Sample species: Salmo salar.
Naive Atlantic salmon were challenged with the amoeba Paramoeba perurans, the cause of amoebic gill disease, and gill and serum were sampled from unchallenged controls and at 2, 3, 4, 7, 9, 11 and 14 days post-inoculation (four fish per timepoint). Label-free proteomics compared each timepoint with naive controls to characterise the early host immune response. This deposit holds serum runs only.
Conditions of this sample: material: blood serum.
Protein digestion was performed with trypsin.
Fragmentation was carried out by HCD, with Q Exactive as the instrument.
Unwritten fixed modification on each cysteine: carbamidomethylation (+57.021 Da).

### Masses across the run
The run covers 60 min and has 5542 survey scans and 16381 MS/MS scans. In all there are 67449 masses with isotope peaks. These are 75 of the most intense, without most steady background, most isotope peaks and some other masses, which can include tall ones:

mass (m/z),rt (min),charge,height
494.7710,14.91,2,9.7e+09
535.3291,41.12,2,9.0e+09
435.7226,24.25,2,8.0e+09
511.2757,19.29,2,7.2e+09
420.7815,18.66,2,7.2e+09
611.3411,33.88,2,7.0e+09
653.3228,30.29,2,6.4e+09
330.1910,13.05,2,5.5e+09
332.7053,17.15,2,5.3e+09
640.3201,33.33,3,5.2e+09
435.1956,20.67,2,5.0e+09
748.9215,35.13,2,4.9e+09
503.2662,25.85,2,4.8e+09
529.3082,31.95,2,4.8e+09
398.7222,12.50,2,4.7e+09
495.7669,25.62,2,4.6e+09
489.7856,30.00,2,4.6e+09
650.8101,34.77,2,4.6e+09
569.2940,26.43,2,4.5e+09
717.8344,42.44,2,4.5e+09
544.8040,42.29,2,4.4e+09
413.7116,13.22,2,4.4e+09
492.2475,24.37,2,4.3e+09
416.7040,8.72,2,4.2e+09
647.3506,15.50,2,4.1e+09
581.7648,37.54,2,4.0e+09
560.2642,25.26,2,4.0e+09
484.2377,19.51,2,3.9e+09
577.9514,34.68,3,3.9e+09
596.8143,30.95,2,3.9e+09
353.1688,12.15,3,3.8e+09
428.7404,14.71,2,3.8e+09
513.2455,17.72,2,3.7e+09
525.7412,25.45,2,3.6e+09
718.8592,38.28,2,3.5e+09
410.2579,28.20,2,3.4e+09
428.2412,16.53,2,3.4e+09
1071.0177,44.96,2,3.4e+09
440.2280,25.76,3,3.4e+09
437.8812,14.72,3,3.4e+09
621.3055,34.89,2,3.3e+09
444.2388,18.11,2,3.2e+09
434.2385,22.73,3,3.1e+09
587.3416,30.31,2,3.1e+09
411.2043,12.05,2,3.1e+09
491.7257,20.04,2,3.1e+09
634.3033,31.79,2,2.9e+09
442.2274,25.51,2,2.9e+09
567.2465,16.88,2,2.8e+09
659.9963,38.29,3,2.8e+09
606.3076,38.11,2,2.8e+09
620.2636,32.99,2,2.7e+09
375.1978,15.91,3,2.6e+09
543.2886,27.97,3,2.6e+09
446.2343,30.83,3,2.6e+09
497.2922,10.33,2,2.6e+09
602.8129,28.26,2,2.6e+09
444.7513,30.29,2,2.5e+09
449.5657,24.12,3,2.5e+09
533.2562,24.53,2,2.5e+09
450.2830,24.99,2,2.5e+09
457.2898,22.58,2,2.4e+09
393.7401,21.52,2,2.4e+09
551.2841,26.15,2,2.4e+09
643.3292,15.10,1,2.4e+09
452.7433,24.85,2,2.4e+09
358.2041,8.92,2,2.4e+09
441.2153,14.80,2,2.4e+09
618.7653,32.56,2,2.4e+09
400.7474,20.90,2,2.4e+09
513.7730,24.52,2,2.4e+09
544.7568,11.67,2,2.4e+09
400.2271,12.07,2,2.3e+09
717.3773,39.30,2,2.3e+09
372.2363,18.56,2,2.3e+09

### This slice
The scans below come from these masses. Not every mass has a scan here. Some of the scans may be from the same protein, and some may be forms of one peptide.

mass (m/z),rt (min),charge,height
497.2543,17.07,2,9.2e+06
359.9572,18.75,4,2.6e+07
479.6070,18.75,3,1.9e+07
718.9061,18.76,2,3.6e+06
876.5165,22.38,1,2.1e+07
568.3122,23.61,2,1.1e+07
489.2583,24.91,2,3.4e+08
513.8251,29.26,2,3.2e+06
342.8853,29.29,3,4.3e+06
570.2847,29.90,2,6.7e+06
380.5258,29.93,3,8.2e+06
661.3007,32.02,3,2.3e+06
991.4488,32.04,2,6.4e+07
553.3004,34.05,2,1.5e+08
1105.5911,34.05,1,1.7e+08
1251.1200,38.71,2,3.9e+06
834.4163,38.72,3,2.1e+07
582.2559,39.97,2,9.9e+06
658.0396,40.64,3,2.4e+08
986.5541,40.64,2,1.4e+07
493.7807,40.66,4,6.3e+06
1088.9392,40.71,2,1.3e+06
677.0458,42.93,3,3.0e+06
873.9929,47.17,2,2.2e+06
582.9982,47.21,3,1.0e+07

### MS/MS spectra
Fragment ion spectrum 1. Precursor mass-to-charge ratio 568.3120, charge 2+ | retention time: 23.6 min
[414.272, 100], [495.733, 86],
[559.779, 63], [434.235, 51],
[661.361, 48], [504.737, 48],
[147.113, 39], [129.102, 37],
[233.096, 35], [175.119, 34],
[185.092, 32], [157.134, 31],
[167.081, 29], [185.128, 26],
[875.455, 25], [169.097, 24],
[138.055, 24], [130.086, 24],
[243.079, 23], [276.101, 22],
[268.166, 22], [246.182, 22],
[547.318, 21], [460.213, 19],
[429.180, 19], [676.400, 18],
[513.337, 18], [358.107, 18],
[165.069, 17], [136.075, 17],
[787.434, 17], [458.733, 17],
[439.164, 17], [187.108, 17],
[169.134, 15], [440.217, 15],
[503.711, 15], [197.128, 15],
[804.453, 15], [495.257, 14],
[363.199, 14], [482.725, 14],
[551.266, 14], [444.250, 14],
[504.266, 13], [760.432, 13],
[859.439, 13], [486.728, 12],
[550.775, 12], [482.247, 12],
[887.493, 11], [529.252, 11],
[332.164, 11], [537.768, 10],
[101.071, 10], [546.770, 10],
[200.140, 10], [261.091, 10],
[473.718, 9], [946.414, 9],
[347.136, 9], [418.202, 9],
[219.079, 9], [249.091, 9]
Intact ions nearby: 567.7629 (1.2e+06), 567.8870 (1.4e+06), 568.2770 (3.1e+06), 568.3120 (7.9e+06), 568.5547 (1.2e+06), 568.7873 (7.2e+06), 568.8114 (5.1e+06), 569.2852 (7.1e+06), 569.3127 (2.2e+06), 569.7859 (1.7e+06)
Marked peaks:
y1 +K 147.113
y2 +V 246.182
y4 +PA 414.272
y5 +V 513.337
y6 +Y 676.400
y7 +Q 804.453
b2 +LA 185.128
b3 +M[+15.9949] 332.164
y1-H2O 129.102
y1-NH3 130.086
y7-NH3 787.434
y8-CH4SO 887.493
b3-CH4SO 268.166
a2 157.134
int. AM[+15.9949]Q 347.136
int. M[+15.9949]QY 439.164
immonium Q 101.071
immonium Y 136.075
Top hit: LAM[+15.9949]QYVPAVK [high]

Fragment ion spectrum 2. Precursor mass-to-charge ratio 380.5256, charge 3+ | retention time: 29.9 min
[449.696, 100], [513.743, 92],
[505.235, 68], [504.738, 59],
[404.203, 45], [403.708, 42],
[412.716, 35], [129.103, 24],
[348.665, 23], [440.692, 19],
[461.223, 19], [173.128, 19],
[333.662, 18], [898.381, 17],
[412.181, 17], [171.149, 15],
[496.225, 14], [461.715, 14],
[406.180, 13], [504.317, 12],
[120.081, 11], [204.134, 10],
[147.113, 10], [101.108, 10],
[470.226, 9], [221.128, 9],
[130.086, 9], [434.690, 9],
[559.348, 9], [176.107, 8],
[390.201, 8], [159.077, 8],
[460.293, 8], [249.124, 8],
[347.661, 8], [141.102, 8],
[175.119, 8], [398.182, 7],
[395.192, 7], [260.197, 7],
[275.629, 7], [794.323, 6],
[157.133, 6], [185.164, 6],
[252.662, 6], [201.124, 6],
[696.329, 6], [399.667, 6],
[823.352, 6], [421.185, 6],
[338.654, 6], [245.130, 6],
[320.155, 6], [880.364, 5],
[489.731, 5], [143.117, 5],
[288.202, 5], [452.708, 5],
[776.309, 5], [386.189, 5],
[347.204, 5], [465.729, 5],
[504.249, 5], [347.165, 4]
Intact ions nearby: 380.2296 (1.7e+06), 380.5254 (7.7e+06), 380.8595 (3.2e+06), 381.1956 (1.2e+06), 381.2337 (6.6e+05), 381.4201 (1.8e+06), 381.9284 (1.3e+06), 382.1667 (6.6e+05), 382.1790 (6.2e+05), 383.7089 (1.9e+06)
Marked peaks:
y1 +K 147.113
y2 +G 204.134
y7++ 412.716
y8++ +D 470.226
y9++ +S 513.743
b2 +LS 201.124
y1-H2O 129.103
y1-NH3 130.086
y6-H2O++ 347.165
y6-NH3++ 347.661
y7-H2O++ 403.708
y7-NH3++ 404.203
y8-H2O++ 461.223
y8-NH3++ 461.715
y9-H2O++ 504.738
y9-NH3++ 505.235
a2 173.128
immonium K 101.108
Top hit: LSDLQLVEGK and a calcium ion in place of two protons (+37.947 Da), position not fixed by the fragments [fairly high]

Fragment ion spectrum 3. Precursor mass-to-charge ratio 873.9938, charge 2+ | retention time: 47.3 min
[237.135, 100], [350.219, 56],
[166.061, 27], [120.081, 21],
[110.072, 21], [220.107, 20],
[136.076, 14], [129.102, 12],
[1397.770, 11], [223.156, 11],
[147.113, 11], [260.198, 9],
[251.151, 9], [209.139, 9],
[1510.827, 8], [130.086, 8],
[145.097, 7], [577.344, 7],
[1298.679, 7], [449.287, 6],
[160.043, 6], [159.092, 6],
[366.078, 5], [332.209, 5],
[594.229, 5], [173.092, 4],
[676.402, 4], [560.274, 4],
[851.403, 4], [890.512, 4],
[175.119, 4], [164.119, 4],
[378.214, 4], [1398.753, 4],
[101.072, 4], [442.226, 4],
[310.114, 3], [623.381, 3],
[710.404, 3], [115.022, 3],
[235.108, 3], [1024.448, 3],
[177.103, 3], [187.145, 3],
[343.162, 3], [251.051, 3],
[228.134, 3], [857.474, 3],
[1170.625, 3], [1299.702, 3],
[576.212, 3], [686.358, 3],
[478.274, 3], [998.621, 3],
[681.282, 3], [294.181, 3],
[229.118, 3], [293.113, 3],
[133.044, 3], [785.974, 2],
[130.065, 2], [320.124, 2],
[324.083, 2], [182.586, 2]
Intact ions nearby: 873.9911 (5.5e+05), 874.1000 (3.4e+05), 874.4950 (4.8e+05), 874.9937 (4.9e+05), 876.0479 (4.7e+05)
Marked peaks:
y1 +K 147.113
y2 +L 260.198
y5 +SYI 623.381
y6 +S 710.404
y7 +F 857.474
y10 +VDV 1170.625
y11 +Q 1298.679
y12 +V 1397.770
y13 +I 1510.827
b2 +VH 237.135
b3 +I 350.219
b4 +V 449.287
b5 +Q 577.344
b6 +V 676.402
b8 +DV 890.512
y1-H2O 129.102
y1-NH3 130.086
b3-H2O 332.209
a2 209.139
int. HI-CO 223.156
int. VQ 228.134
int. FS 235.108
int. HI 251.151
int. QVD 343.162
int. VQVD 442.226
int. HIVQ 478.274
immonium Q 101.072
immonium H 110.072
immonium F 120.081
immonium Y 136.076
Top hit: VHIVQVDVFSSYILK [high]

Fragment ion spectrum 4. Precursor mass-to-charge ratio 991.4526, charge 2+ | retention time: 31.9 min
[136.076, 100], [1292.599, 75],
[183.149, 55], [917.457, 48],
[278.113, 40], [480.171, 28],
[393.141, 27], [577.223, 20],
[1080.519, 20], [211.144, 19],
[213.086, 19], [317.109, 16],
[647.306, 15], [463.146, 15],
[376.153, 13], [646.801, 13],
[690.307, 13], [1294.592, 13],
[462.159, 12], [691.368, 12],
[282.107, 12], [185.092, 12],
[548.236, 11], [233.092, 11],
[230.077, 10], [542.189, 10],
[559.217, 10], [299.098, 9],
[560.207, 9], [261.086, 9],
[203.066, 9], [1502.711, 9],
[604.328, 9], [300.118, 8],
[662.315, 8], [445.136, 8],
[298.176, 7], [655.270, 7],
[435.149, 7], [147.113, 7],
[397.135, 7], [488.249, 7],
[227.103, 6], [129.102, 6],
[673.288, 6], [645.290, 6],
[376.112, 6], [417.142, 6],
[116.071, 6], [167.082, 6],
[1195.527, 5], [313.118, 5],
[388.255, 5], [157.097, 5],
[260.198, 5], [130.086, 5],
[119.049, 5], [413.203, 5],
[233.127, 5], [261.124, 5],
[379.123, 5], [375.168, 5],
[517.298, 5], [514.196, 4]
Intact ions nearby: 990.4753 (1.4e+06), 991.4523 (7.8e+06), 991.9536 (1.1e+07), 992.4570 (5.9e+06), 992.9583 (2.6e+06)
Marked peaks:
y1 +K 147.113
y2 +L 260.198
y3 +Q 388.255
y4 +E 517.298
y5 +S 604.328
y6 +S 691.368
y8 +PE 917.457
y9 +Y 1080.519
y11 +PD 1292.599
y11++ 646.801
b2 +YN 278.113
b3 +D 393.141
b4 +S 480.171
b5 +P 577.223
b6 +I 690.307
y1-H2O 129.102
y1-NH3 130.086
b2-NH3 261.086
b3-NH3 376.112
b4-H2O 462.159
b4-NH3 463.146
b5-H2O 559.217
b6-NH3 673.288
a6 662.315
int. SP-CO 157.097
int. SP-H2O 167.082
int. PI-CO 183.149
int. SP 185.092
int. DS 203.066
int. PI 211.144
int. PD 213.086
int. PE 227.103
int. ND 230.077
int. YP-CO 233.127
int. YP 261.124
int. DSP-H2O 282.107
int. SPI 298.176
int. NDS-H2O 299.098
int. DSP 300.118
int. NDS 317.109
int. DSPI 413.203
immonium Y 136.076
y11++ isotope 647.306
Top hit: YNDSPIPDYPESSEQLK [high]

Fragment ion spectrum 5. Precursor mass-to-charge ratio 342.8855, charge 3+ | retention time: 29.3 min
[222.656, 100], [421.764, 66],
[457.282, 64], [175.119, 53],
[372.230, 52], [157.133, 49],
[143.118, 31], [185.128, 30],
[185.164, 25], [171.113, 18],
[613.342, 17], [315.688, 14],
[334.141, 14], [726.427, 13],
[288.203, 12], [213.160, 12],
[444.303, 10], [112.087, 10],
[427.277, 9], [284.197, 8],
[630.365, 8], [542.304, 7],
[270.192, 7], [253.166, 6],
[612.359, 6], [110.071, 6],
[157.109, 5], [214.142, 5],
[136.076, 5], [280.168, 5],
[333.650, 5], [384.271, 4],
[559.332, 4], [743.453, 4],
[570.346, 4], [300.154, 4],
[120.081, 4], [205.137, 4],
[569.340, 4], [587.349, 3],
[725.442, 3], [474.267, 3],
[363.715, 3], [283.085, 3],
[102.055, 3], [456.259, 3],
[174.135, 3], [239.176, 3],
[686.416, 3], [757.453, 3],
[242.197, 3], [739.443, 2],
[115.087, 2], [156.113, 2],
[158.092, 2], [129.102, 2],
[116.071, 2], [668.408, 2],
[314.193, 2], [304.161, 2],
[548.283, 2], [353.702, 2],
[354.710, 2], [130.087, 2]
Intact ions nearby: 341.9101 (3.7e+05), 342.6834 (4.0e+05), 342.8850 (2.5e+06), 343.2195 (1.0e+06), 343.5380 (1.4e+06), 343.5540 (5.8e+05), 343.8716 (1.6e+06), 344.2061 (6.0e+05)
Marked peaks:
y1 +R 175.119
y3 +LR 444.303
y3++ 222.656
y4 +D 559.332
y4++ 280.168
y5 +A 630.365
y5++ 315.688
y6 +L 743.453
y6++ 372.230
y7++ +V 421.764
y8++ +A 457.282
b2 +LA 185.128
b3 +V 284.197
y1-H2O 157.109
y1-NH3 158.092
y2-NH3 314.193
y3-NH3 427.277
y3-NH3++ 214.142
y4-NH3 542.304
y5-H2O 612.359
y5-NH3 613.342
y6-H2O 725.442
y6-NH3 726.427
y6-NH3++ 363.715
a2 157.133
int. AV-CO 143.118
int. AV 171.113
int. VL-CO 185.164
int. VL 213.160
int. LR-CO 242.197
int. LR 270.192
int. LAD 300.154
int. ADLR 456.259
immonium R-NH3 112.087
Top hit: LAVLADLRR [high]

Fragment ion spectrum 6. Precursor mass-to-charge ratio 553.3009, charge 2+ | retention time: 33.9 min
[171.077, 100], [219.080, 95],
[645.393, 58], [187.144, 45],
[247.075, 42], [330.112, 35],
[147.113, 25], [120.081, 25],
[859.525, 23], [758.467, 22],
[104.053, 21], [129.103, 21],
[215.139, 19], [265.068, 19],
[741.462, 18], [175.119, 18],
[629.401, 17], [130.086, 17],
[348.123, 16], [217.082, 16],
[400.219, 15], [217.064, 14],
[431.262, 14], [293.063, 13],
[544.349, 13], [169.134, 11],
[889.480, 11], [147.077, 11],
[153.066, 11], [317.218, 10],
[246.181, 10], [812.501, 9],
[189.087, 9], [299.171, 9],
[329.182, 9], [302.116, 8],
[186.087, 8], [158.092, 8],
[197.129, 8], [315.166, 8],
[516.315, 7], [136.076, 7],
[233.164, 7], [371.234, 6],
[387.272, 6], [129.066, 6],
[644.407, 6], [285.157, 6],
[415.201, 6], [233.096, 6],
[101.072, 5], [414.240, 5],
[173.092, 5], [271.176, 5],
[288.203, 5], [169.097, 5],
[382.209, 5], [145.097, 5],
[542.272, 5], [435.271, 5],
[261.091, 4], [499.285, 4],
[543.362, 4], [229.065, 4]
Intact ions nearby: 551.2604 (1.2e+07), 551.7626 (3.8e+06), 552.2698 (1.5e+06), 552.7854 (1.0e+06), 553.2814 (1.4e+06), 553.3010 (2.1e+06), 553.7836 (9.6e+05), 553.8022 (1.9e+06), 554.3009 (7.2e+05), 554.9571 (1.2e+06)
Marked peaks:
y1 +K 147.113
y2 +V 246.181
y3 +A 317.218
y4 +N 431.262
y5 +L 544.349
y6 +T 645.393
y8 +TI 859.525
b2 +DM 247.075
b3 +T 348.123
y1-H2O 129.103
y1-NH3 130.086
y4-NH3 414.240
b2-H2O 229.065
b3-H2O 330.112
a2 219.080
int. NA-CO 158.092
int. NA 186.087
int. TI-CO 187.144
int. TI-H2O 197.129
int. TI 215.139
int. MT 233.096
int. NAV 285.157
int. LNA 299.171
int. TLN 329.182
int. TLNA 400.219
immonium M 104.053
Top hit: DMTITLNAVK [high]

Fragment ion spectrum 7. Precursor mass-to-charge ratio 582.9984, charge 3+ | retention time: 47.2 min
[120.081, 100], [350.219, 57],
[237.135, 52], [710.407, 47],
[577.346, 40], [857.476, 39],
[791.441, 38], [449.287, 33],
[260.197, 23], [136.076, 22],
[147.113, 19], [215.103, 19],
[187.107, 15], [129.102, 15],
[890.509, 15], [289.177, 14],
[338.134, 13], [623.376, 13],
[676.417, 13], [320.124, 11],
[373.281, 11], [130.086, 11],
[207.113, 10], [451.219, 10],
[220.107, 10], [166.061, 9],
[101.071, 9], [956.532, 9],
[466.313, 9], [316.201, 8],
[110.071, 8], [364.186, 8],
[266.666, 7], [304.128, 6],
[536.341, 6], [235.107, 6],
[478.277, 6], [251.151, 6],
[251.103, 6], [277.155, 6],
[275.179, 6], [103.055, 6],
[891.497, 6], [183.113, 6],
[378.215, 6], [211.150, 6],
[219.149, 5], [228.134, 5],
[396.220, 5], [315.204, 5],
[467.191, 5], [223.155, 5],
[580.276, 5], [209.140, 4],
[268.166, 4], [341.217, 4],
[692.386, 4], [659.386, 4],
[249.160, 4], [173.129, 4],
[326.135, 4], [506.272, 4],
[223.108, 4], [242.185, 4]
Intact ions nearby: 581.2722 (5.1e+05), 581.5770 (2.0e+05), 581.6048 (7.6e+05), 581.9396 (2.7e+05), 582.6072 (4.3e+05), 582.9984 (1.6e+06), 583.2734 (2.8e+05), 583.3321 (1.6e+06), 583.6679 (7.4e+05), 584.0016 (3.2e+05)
Same neutral mass as scan 3, in a different charge state and at about the same time. The peaks in common include scan 3's b5, b6, b8, y1, y2, y5, y6 and y7.
Marked peaks:
y1 +K 147.113
y2 +L 260.197
y3 +I 373.281
y4 +Y 536.341
y5 +S 623.376
y6 +S 710.407
y7 +F 857.476
b2 +VH 237.135
b3 +I 350.219
b4 +V 449.287
b5 +Q 577.346
b5++ 289.177
b6 +V 676.417
b7 +D 791.441
b7++ 396.220
b8 +V 890.509
y1-H2O 129.102
y1-NH3 130.086
y2-H2O 242.185
b6-NH3 659.386
a2 209.140
int. VD-CO 187.107
int. FS-CO 207.113
int. VD 215.103
int. SY-CO 223.108
int. HI-CO 223.155
int. VQ 228.134
int. FS 235.107
int. YI-CO 249.160
int. SY 251.103
int. HI 251.151
int. YI 277.155
int. SSY-H2O 320.124
int. SSY 338.134
int. IVQ 341.217
int. SYI 364.186
int. SSYI 451.219
int. HIVQ 478.277
immonium Q 101.071
immonium H 110.071
immonium F 120.081
immonium Y 136.076
Top hit: VHIVQVDVFSSYILK [high]

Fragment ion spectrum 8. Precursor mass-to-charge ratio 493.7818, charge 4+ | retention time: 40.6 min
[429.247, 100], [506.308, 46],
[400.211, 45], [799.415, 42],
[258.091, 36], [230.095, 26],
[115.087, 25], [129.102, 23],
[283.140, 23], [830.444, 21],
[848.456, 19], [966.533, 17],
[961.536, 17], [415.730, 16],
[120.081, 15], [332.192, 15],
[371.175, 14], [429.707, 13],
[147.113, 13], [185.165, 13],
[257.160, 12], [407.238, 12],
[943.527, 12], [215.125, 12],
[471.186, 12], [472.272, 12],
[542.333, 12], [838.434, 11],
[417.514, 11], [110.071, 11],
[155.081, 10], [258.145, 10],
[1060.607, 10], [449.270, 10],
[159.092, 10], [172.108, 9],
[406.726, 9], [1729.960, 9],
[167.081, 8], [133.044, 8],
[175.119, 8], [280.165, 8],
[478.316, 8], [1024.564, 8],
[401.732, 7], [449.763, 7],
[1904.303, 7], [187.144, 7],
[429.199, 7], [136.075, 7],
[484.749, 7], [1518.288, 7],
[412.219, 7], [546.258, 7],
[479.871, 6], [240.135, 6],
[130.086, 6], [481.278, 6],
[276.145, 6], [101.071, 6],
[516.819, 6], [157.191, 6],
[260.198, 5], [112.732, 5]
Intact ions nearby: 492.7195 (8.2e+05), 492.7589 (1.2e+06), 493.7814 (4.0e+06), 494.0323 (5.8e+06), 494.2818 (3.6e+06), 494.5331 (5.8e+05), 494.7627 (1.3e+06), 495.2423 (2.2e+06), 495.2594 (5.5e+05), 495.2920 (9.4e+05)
Marked peaks:
y1 +K 147.113
y3 +GQ 332.192
y4 +P 429.247
y4++ 215.125
y5 +L 542.333
y7 +PC 799.415
y7++ 400.211
b4 407.238
b5 +V 506.308
b9 848.456
b10 +L 961.536
b10++ 481.278
b11 +V 1060.607
y1-H2O 129.102
y1-NH3 130.086
y2-H2O 257.160
y2-NH3 258.145
y4-NH3 412.219
b9-H2O 830.444
b9-H2O++ 415.730
b10-H2O 943.527
b10-H2O++ 472.272
a2 185.165
a5 478.316
int. PG 155.081
int. PC-CO 230.095
int. PC 258.091
int. PGQ 283.140
int. IPC 371.175
immonium Q 101.071
immonium H 110.071
immonium C(cam) 133.044
Top hit: VLHGVPGSTLVIPCLPGQK [high]

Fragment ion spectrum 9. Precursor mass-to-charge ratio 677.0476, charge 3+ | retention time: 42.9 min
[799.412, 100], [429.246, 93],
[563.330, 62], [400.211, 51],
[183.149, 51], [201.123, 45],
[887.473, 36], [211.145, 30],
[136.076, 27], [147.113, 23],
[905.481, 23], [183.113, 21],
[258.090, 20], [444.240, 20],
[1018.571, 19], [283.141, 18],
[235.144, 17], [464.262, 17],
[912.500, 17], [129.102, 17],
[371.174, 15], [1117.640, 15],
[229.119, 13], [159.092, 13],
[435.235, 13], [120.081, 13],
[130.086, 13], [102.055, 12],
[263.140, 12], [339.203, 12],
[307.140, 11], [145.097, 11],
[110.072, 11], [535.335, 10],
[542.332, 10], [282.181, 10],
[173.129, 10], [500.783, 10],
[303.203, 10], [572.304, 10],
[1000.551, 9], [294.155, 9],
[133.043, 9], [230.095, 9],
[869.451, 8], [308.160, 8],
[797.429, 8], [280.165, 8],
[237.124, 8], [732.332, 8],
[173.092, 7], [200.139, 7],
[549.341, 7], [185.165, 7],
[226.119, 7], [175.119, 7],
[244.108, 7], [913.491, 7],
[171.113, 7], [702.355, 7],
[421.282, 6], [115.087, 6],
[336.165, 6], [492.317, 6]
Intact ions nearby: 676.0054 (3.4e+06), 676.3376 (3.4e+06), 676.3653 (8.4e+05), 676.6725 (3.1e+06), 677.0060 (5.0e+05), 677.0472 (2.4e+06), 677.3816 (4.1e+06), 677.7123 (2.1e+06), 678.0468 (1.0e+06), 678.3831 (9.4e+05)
Against scan 8, the neutral mass is about 57.02 Da heavier. The peaks in common include scan 8's y1, y4, y5, y7 and y7++. Moved by the same mass: scan 8's b4 to 464.262 (b5 here), b5 to 563.330 (b6 here), b9 to 905.481 (b10 here), b10 to 1018.571 (b11 here), b11 to 1117.640 (b12 here).
Marked peaks:
y1 +K 147.113
y4 +PGQ 429.246
y5 +L 542.332
y6 +C 702.355
y7 +P 799.412
y7++ 400.211
y8 +I 912.500
b5 464.262
b6 +V 563.330
b10 905.481
b11 +L 1018.571
b12 +V 1117.640
y1-NH3 130.086
b10-H2O 887.473
b10-H2O++ 444.240
b11-H2O 1000.551
b11-H2O++ 500.783
a2 129.102
a6 535.335
int. IP-CO 183.149
int. IP 211.145
int. PC-CO 230.095
int. PC 258.090
int. PGQ 283.141
int. HGV 294.155
int. IPC 371.174
immonium H 110.072
immonium C(cam) 133.043
Top hit: GVLHGVPGSTLVIPCLPGQK [high]

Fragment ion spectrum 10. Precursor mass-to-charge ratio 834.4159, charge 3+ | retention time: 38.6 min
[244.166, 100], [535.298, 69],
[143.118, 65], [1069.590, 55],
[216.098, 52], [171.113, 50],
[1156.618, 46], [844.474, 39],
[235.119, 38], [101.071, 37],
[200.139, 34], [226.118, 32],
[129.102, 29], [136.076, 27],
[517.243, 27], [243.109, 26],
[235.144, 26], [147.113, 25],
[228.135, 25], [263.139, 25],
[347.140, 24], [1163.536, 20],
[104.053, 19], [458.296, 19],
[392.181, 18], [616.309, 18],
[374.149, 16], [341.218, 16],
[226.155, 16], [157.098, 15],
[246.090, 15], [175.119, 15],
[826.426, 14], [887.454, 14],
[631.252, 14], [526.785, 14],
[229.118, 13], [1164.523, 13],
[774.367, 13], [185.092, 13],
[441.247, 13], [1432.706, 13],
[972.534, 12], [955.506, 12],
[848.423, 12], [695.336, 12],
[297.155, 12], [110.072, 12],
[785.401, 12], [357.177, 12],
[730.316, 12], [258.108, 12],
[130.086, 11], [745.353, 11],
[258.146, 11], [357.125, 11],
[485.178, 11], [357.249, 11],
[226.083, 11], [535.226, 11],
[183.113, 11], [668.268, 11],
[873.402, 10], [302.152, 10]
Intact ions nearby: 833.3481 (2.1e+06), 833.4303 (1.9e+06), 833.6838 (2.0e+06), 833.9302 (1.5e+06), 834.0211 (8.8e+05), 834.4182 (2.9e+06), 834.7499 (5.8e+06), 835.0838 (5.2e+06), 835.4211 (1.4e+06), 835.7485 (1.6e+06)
Marked peaks:
y1 +K 147.113
y2 +P 244.166
y3 +L 357.249
y4 +T 458.296
y8 844.474
y9 +Q 972.534
y10 +P 1069.590
y10++ 535.298
y11 +S 1156.618
b2 +AV 171.113
b3 +S 258.146
b5 +QM 517.243
b6 +V 616.309
b7 +E 745.353
y1-H2O 129.102
y1-NH3 130.086
y2-H2O 226.155
y9-NH3 955.506
y10-NH3++ 526.785
a2 143.118
int. SP-CO 157.098
int. SP 185.092
int. QV-CO 200.139
int. SQ 216.098
int. PQ 226.118
int. QV 228.135
int. VE 229.118
int. NQ 243.109
int. MN 246.090
int. EQ 258.108
int. SQM 347.140
int. VEQ 357.177
int. QMN 374.149
immonium Q 101.071
immonium M 104.053
Top hit: AVSQMVEQMNQVSPQGTEVTLPK [high]

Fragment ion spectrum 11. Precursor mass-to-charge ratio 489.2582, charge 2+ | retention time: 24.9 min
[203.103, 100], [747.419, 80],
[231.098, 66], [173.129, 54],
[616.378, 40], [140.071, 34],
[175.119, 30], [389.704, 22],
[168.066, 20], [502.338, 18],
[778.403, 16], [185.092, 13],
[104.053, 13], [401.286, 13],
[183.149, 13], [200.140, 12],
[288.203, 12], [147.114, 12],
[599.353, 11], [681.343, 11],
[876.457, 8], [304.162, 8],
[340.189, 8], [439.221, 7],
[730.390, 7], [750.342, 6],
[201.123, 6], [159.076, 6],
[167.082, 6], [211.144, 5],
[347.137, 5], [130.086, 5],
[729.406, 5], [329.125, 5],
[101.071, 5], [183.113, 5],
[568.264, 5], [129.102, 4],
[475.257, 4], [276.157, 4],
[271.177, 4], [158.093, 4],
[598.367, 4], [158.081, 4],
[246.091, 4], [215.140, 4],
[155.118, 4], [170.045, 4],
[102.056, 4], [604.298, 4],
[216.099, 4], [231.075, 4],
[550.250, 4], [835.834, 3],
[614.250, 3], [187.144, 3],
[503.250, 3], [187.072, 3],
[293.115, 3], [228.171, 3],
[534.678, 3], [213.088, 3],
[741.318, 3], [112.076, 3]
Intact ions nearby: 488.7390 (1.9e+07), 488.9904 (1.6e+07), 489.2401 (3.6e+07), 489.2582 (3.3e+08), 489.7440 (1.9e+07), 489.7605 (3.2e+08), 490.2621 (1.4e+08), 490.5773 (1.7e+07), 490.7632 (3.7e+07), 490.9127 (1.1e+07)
Marked peaks:
y1 +R 175.119
y2 +L 288.203
y3 +L 401.286
y4 +T 502.338
y5 +N 616.378
y6 +M 747.419
y7 +E 876.457
b2 +TE 231.098
y1-NH3 158.093
y2-NH3 271.177
y5-H2O 598.367
y5-NH3 599.353
y6-H2O 729.406
y6-NH3 730.390
b2-H2O 213.088
a2 203.103
int. TL-CO 187.144
int. TL 215.140
int. NT 216.099
int. MN 246.091
int. MNT-H2O 329.125
int. MNT 347.137
immonium E 102.056
immonium M 104.053
Top hit: TEMNTLLR [high]

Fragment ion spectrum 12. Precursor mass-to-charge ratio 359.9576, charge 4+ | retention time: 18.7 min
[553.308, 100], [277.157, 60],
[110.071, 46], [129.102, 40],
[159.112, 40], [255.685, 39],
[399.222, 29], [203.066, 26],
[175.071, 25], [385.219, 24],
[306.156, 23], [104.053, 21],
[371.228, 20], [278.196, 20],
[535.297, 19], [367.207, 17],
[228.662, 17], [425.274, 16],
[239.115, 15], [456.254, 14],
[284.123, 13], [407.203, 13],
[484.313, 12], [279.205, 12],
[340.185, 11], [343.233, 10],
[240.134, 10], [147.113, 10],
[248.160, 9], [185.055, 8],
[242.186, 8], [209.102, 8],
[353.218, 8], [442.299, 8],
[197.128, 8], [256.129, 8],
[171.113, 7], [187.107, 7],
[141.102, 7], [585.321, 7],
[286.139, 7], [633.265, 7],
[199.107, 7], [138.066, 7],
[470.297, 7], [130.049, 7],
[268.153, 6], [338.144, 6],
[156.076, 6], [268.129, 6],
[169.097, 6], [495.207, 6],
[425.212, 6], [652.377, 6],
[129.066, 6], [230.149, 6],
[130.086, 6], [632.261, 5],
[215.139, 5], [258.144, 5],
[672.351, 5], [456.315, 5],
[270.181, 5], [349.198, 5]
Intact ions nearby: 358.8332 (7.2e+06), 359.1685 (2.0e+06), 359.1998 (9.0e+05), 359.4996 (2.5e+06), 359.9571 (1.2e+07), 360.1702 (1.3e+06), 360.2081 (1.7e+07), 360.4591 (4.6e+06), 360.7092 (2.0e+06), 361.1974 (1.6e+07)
Marked peaks:
y1 +K 147.113
y2 +T 248.160
y3 +H 385.219
y4 +A 456.254
y5 +P 553.308
y5++ 277.157
y6 +V 652.377
b2 +IK 242.186
b3 +E 371.228
b4 +L 484.313
y1-H2O 129.102
y1-NH3 130.086
y2-H2O 230.149
y3-H2O 367.207
y5-H2O 535.297
y5-H2O++ 268.153
b3-H2O 353.218
a3 343.233
a4 456.315
int. PA-CO 141.102
int. SV-CO 159.112
int. PA 169.097
int. DS-CO 175.071
int. DS-H2O 185.055
int. SV 187.107
int. VP 197.128
int. DS 203.066
int. AH 209.102
int. HT 239.115
int. KE-H2O 240.134
int. KE 258.144
int. PAH 306.156
int. PAHT 407.203
int. KELV 470.297
immonium H 110.071
Top hit: IKELVDSVPAHTK [high]

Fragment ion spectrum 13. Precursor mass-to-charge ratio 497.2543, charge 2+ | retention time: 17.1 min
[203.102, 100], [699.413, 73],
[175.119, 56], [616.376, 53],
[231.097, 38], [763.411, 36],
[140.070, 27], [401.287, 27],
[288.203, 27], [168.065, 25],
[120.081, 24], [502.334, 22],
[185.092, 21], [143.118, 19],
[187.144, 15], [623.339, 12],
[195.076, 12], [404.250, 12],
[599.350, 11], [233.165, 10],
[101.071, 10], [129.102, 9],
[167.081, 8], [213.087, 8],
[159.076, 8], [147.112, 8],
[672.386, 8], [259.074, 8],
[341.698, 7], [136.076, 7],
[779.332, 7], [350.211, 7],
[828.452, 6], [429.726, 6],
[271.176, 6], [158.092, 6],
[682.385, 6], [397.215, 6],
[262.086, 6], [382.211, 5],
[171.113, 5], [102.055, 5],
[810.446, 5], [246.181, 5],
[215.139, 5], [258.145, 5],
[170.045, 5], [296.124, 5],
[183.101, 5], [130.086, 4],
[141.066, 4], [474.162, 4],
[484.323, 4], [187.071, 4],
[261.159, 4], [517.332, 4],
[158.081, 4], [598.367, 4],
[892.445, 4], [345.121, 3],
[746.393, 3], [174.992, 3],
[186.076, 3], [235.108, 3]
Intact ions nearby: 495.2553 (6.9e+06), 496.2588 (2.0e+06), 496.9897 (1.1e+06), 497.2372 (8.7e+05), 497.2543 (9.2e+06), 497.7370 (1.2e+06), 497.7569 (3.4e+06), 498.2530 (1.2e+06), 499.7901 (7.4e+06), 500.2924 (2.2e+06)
Relative to scan 11, this peptide measures about 15.99 Da heavier. Recurring here: that scan's b2, y1, y2, y3, y4 and y5. Moved by the same mass: that scan's y6 to 763.411.
Marked peaks:
y1 +R 175.119
y2 +L 288.203
y3 +L 401.287
y4 +T 502.334
y5 +N 616.376
y6 +M[+15.9949] 763.411
y6++ 382.211
b2 +TE 231.097
y1-NH3 158.092
y2-NH3 271.176
y4-H2O 484.323
y5-H2O 598.367
y5-NH3 599.350
y6-CH4SO 699.413
y6-NH3 746.393
y6-CH4SO++ 350.211
y7-CH4SO 828.452
b2-H2O 213.087
b4-H2O 474.162
a2 203.102
int. TL-CO 187.144
int. TL 215.139
int. M[+15.9949]N 262.086
immonium E 102.055
Top hit: TEM[+15.9949]NTLLR [high]

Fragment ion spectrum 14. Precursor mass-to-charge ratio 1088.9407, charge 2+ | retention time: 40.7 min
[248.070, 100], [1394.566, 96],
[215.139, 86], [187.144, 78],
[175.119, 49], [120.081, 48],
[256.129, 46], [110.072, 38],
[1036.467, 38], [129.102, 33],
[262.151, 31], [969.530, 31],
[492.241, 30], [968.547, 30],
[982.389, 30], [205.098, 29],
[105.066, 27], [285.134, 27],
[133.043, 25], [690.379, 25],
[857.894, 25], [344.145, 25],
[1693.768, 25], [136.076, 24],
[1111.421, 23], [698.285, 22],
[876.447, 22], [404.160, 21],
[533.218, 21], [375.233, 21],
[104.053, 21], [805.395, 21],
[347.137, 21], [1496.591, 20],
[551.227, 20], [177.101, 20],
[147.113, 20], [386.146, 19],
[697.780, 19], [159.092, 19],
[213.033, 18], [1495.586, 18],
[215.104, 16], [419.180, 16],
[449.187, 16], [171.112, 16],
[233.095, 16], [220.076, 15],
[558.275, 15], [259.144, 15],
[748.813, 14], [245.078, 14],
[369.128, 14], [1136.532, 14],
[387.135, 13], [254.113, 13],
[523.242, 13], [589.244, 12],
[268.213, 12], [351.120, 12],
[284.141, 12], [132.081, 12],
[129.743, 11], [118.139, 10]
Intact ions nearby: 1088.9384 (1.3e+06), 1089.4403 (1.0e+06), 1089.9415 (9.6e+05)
Marked peaks:
y1 +R 175.119
y2 +S 262.151
y4 +ET 492.241
y8 982.389
y9 +E 1111.421
y11 +PW 1394.566
y11++ 697.780
b2 +SC 248.070
b3 +V 347.137
b4 +G 404.160
b5 +F 551.227
b4-H2O 386.146
b5-H2O 533.218
a2 220.076
immonium M 104.053
immonium F 120.081
immonium C(cam) 133.043
immonium W 159.092
y11++ isotope 698.285
Top hit: SCVGFMTPWESCQDETSR [high]

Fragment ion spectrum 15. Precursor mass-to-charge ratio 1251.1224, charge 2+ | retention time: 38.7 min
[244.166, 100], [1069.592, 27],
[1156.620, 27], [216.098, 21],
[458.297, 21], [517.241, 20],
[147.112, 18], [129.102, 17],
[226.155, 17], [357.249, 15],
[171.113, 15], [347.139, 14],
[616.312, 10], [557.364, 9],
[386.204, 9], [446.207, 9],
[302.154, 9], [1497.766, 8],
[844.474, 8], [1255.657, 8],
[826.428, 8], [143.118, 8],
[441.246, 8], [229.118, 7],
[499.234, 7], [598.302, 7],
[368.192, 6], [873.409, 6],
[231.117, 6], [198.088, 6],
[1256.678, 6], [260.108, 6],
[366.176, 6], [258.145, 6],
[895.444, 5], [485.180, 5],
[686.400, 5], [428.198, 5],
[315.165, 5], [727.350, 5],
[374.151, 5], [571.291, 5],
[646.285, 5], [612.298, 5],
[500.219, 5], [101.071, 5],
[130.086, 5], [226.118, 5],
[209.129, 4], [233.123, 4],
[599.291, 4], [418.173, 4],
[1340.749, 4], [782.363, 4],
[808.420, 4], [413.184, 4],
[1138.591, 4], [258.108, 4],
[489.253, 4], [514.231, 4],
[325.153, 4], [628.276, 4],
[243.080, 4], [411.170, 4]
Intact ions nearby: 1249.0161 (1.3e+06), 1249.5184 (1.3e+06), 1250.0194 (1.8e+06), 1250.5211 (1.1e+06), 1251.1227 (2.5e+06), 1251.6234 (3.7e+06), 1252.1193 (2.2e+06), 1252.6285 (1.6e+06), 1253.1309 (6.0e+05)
The same neutral mass as scan 10, at another charge and at about the same time. Shared peaks include that scan's b6, y1, y2, y3, y4, y8, y10 and y11.
Marked peaks:
y1 +K 147.112
y2 +P 244.166
y3 +L 357.249
y4 +T 458.297
y5 +V 557.364
y6 +E 686.400
y8 +GT 844.474
y10 +PQ 1069.592
y11 +S 1156.620
y14 +NQV 1497.766
b2 +AV 171.113
b3 +S 258.145
b4 +Q 386.204
b5 +M 517.241
b6 +V 616.312
b8 +EQ 873.409
y1-H2O 129.102
y1-NH3 130.086
y2-H2O 226.155
y11-H2O 1138.591
b4-H2O 368.192
b5-H2O 499.234
b5-NH3 500.219
b6-H2O 598.302
b6-NH3 599.291
b7-H2O 727.350
a2 143.118
int. SQ-H2O 198.088
int. SQ 216.098
int. PQ 226.118
int. VE 229.118
int. MV 231.117
int. EQ 258.108
int. QM 260.108
int. VSQ 315.165
int. SQM 347.139
int. QMN 374.151
int. VSQM 446.207
int. PQGTEV 612.298
immonium Q 101.071
Top hit: AVSQMVEQMNQVSPQGTEVTLPK [high]

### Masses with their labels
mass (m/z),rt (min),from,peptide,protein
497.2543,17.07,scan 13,TEM[+15.9949]NTLLR,Plasma protease C1 inhibitor (A0A1S3RGH0)
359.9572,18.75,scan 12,IKELVDSVPAHTK,a variant or close relative of Plasma protease C1 inhibitor (A0A1S3RGH0)
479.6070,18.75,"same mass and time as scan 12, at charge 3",IKELVDSVPAHTK,a variant or close relative of Plasma protease C1 inhibitor (A0A1S3RGH0)
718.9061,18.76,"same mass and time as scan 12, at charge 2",IKELVDSVPAHTK,a variant or close relative of Plasma protease C1 inhibitor (A0A1S3RGH0)
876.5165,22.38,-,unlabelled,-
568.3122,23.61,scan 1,LAM[+15.9949]QYVPAVK,Plasma protease C1 inhibitor (A0A1S3RGH0)
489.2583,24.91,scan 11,TEMNTLLR,Plasma protease C1 inhibitor (A0A1S3RGH0)
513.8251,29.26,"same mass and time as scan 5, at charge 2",LAVLADLRR,Phospholipid transfer protein-like (A0A1S3P7R9)
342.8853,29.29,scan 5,LAVLADLRR,Phospholipid transfer protein-like (A0A1S3P7R9)
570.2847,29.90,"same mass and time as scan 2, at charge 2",LSDLQLVEGK with a calcium ion in place of two protons (+37.947 Da) (unlocalised),Plasma protease C1 inhibitor (A0A1S3RGH0)
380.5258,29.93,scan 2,LSDLQLVEGK with a calcium ion in place of two protons (+37.947 Da); the site is not settled,Plasma protease C1 inhibitor (A0A1S3RGH0)
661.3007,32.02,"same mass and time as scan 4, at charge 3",YNDSPIPDYPESSEQLK,a variant or close relative of Plasma protease C1 inhibitor (A0A1S3RGH0)
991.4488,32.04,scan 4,YNDSPIPDYPESSEQLK,a variant or close relative of Plasma protease C1 inhibitor (A0A1S3RGH0)
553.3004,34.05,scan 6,DMTITLNAVK,a variant or close relative of Plasma protease C1 inhibitor (A0A1S3RGH0)
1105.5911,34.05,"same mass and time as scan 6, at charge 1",DMTITLNAVK,a variant or close relative of Plasma protease C1 inhibitor (A0A1S3RGH0)
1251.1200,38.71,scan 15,AVSQMVEQMNQVSPQGTEVTLPK,Plasma protease C1 inhibitor (A0A1S3RGH0)
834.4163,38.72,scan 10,AVSQMVEQMNQVSPQGTEVTLPK,Plasma protease C1 inhibitor (A0A1S3RGH0)
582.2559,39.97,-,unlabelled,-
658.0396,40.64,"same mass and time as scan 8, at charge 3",VLHGVPGSTLVIPCLPGQK,Plasma protease C1 inhibitor (A0A1S3RGH0)
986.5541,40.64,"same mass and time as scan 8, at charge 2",VLHGVPGSTLVIPCLPGQK,Plasma protease C1 inhibitor (A0A1S3RGH0)
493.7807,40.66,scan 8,VLHGVPGSTLVIPCLPGQK,Plasma protease C1 inhibitor (A0A1S3RGH0)
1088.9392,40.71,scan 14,SCVGFMTPWESCQDETSR,Plasma protease C1 inhibitor (A0A1S3RGH0)
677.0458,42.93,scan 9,GVLHGVPGSTLVIPCLPGQK,Plasma protease C1 inhibitor (A0A1S3RGH0)
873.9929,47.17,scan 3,VHIVQVDVFSSYILK,a variant or close relative of Plasma protease C1 inhibitor (A0A1S3RGH0)
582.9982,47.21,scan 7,VHIVQVDVFSSYILK,a variant or close relative of Plasma protease C1 inhibitor (A0A1S3RGH0)

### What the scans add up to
- Scans 1, 2, 3, 4, 6, 7, 8, 9, 10, 11, 12, 13, 14 and 15: 11 peptides of Plasma protease C1 inhibitor (LOC106602690, A0A1S3RGH0) or of its close relatives.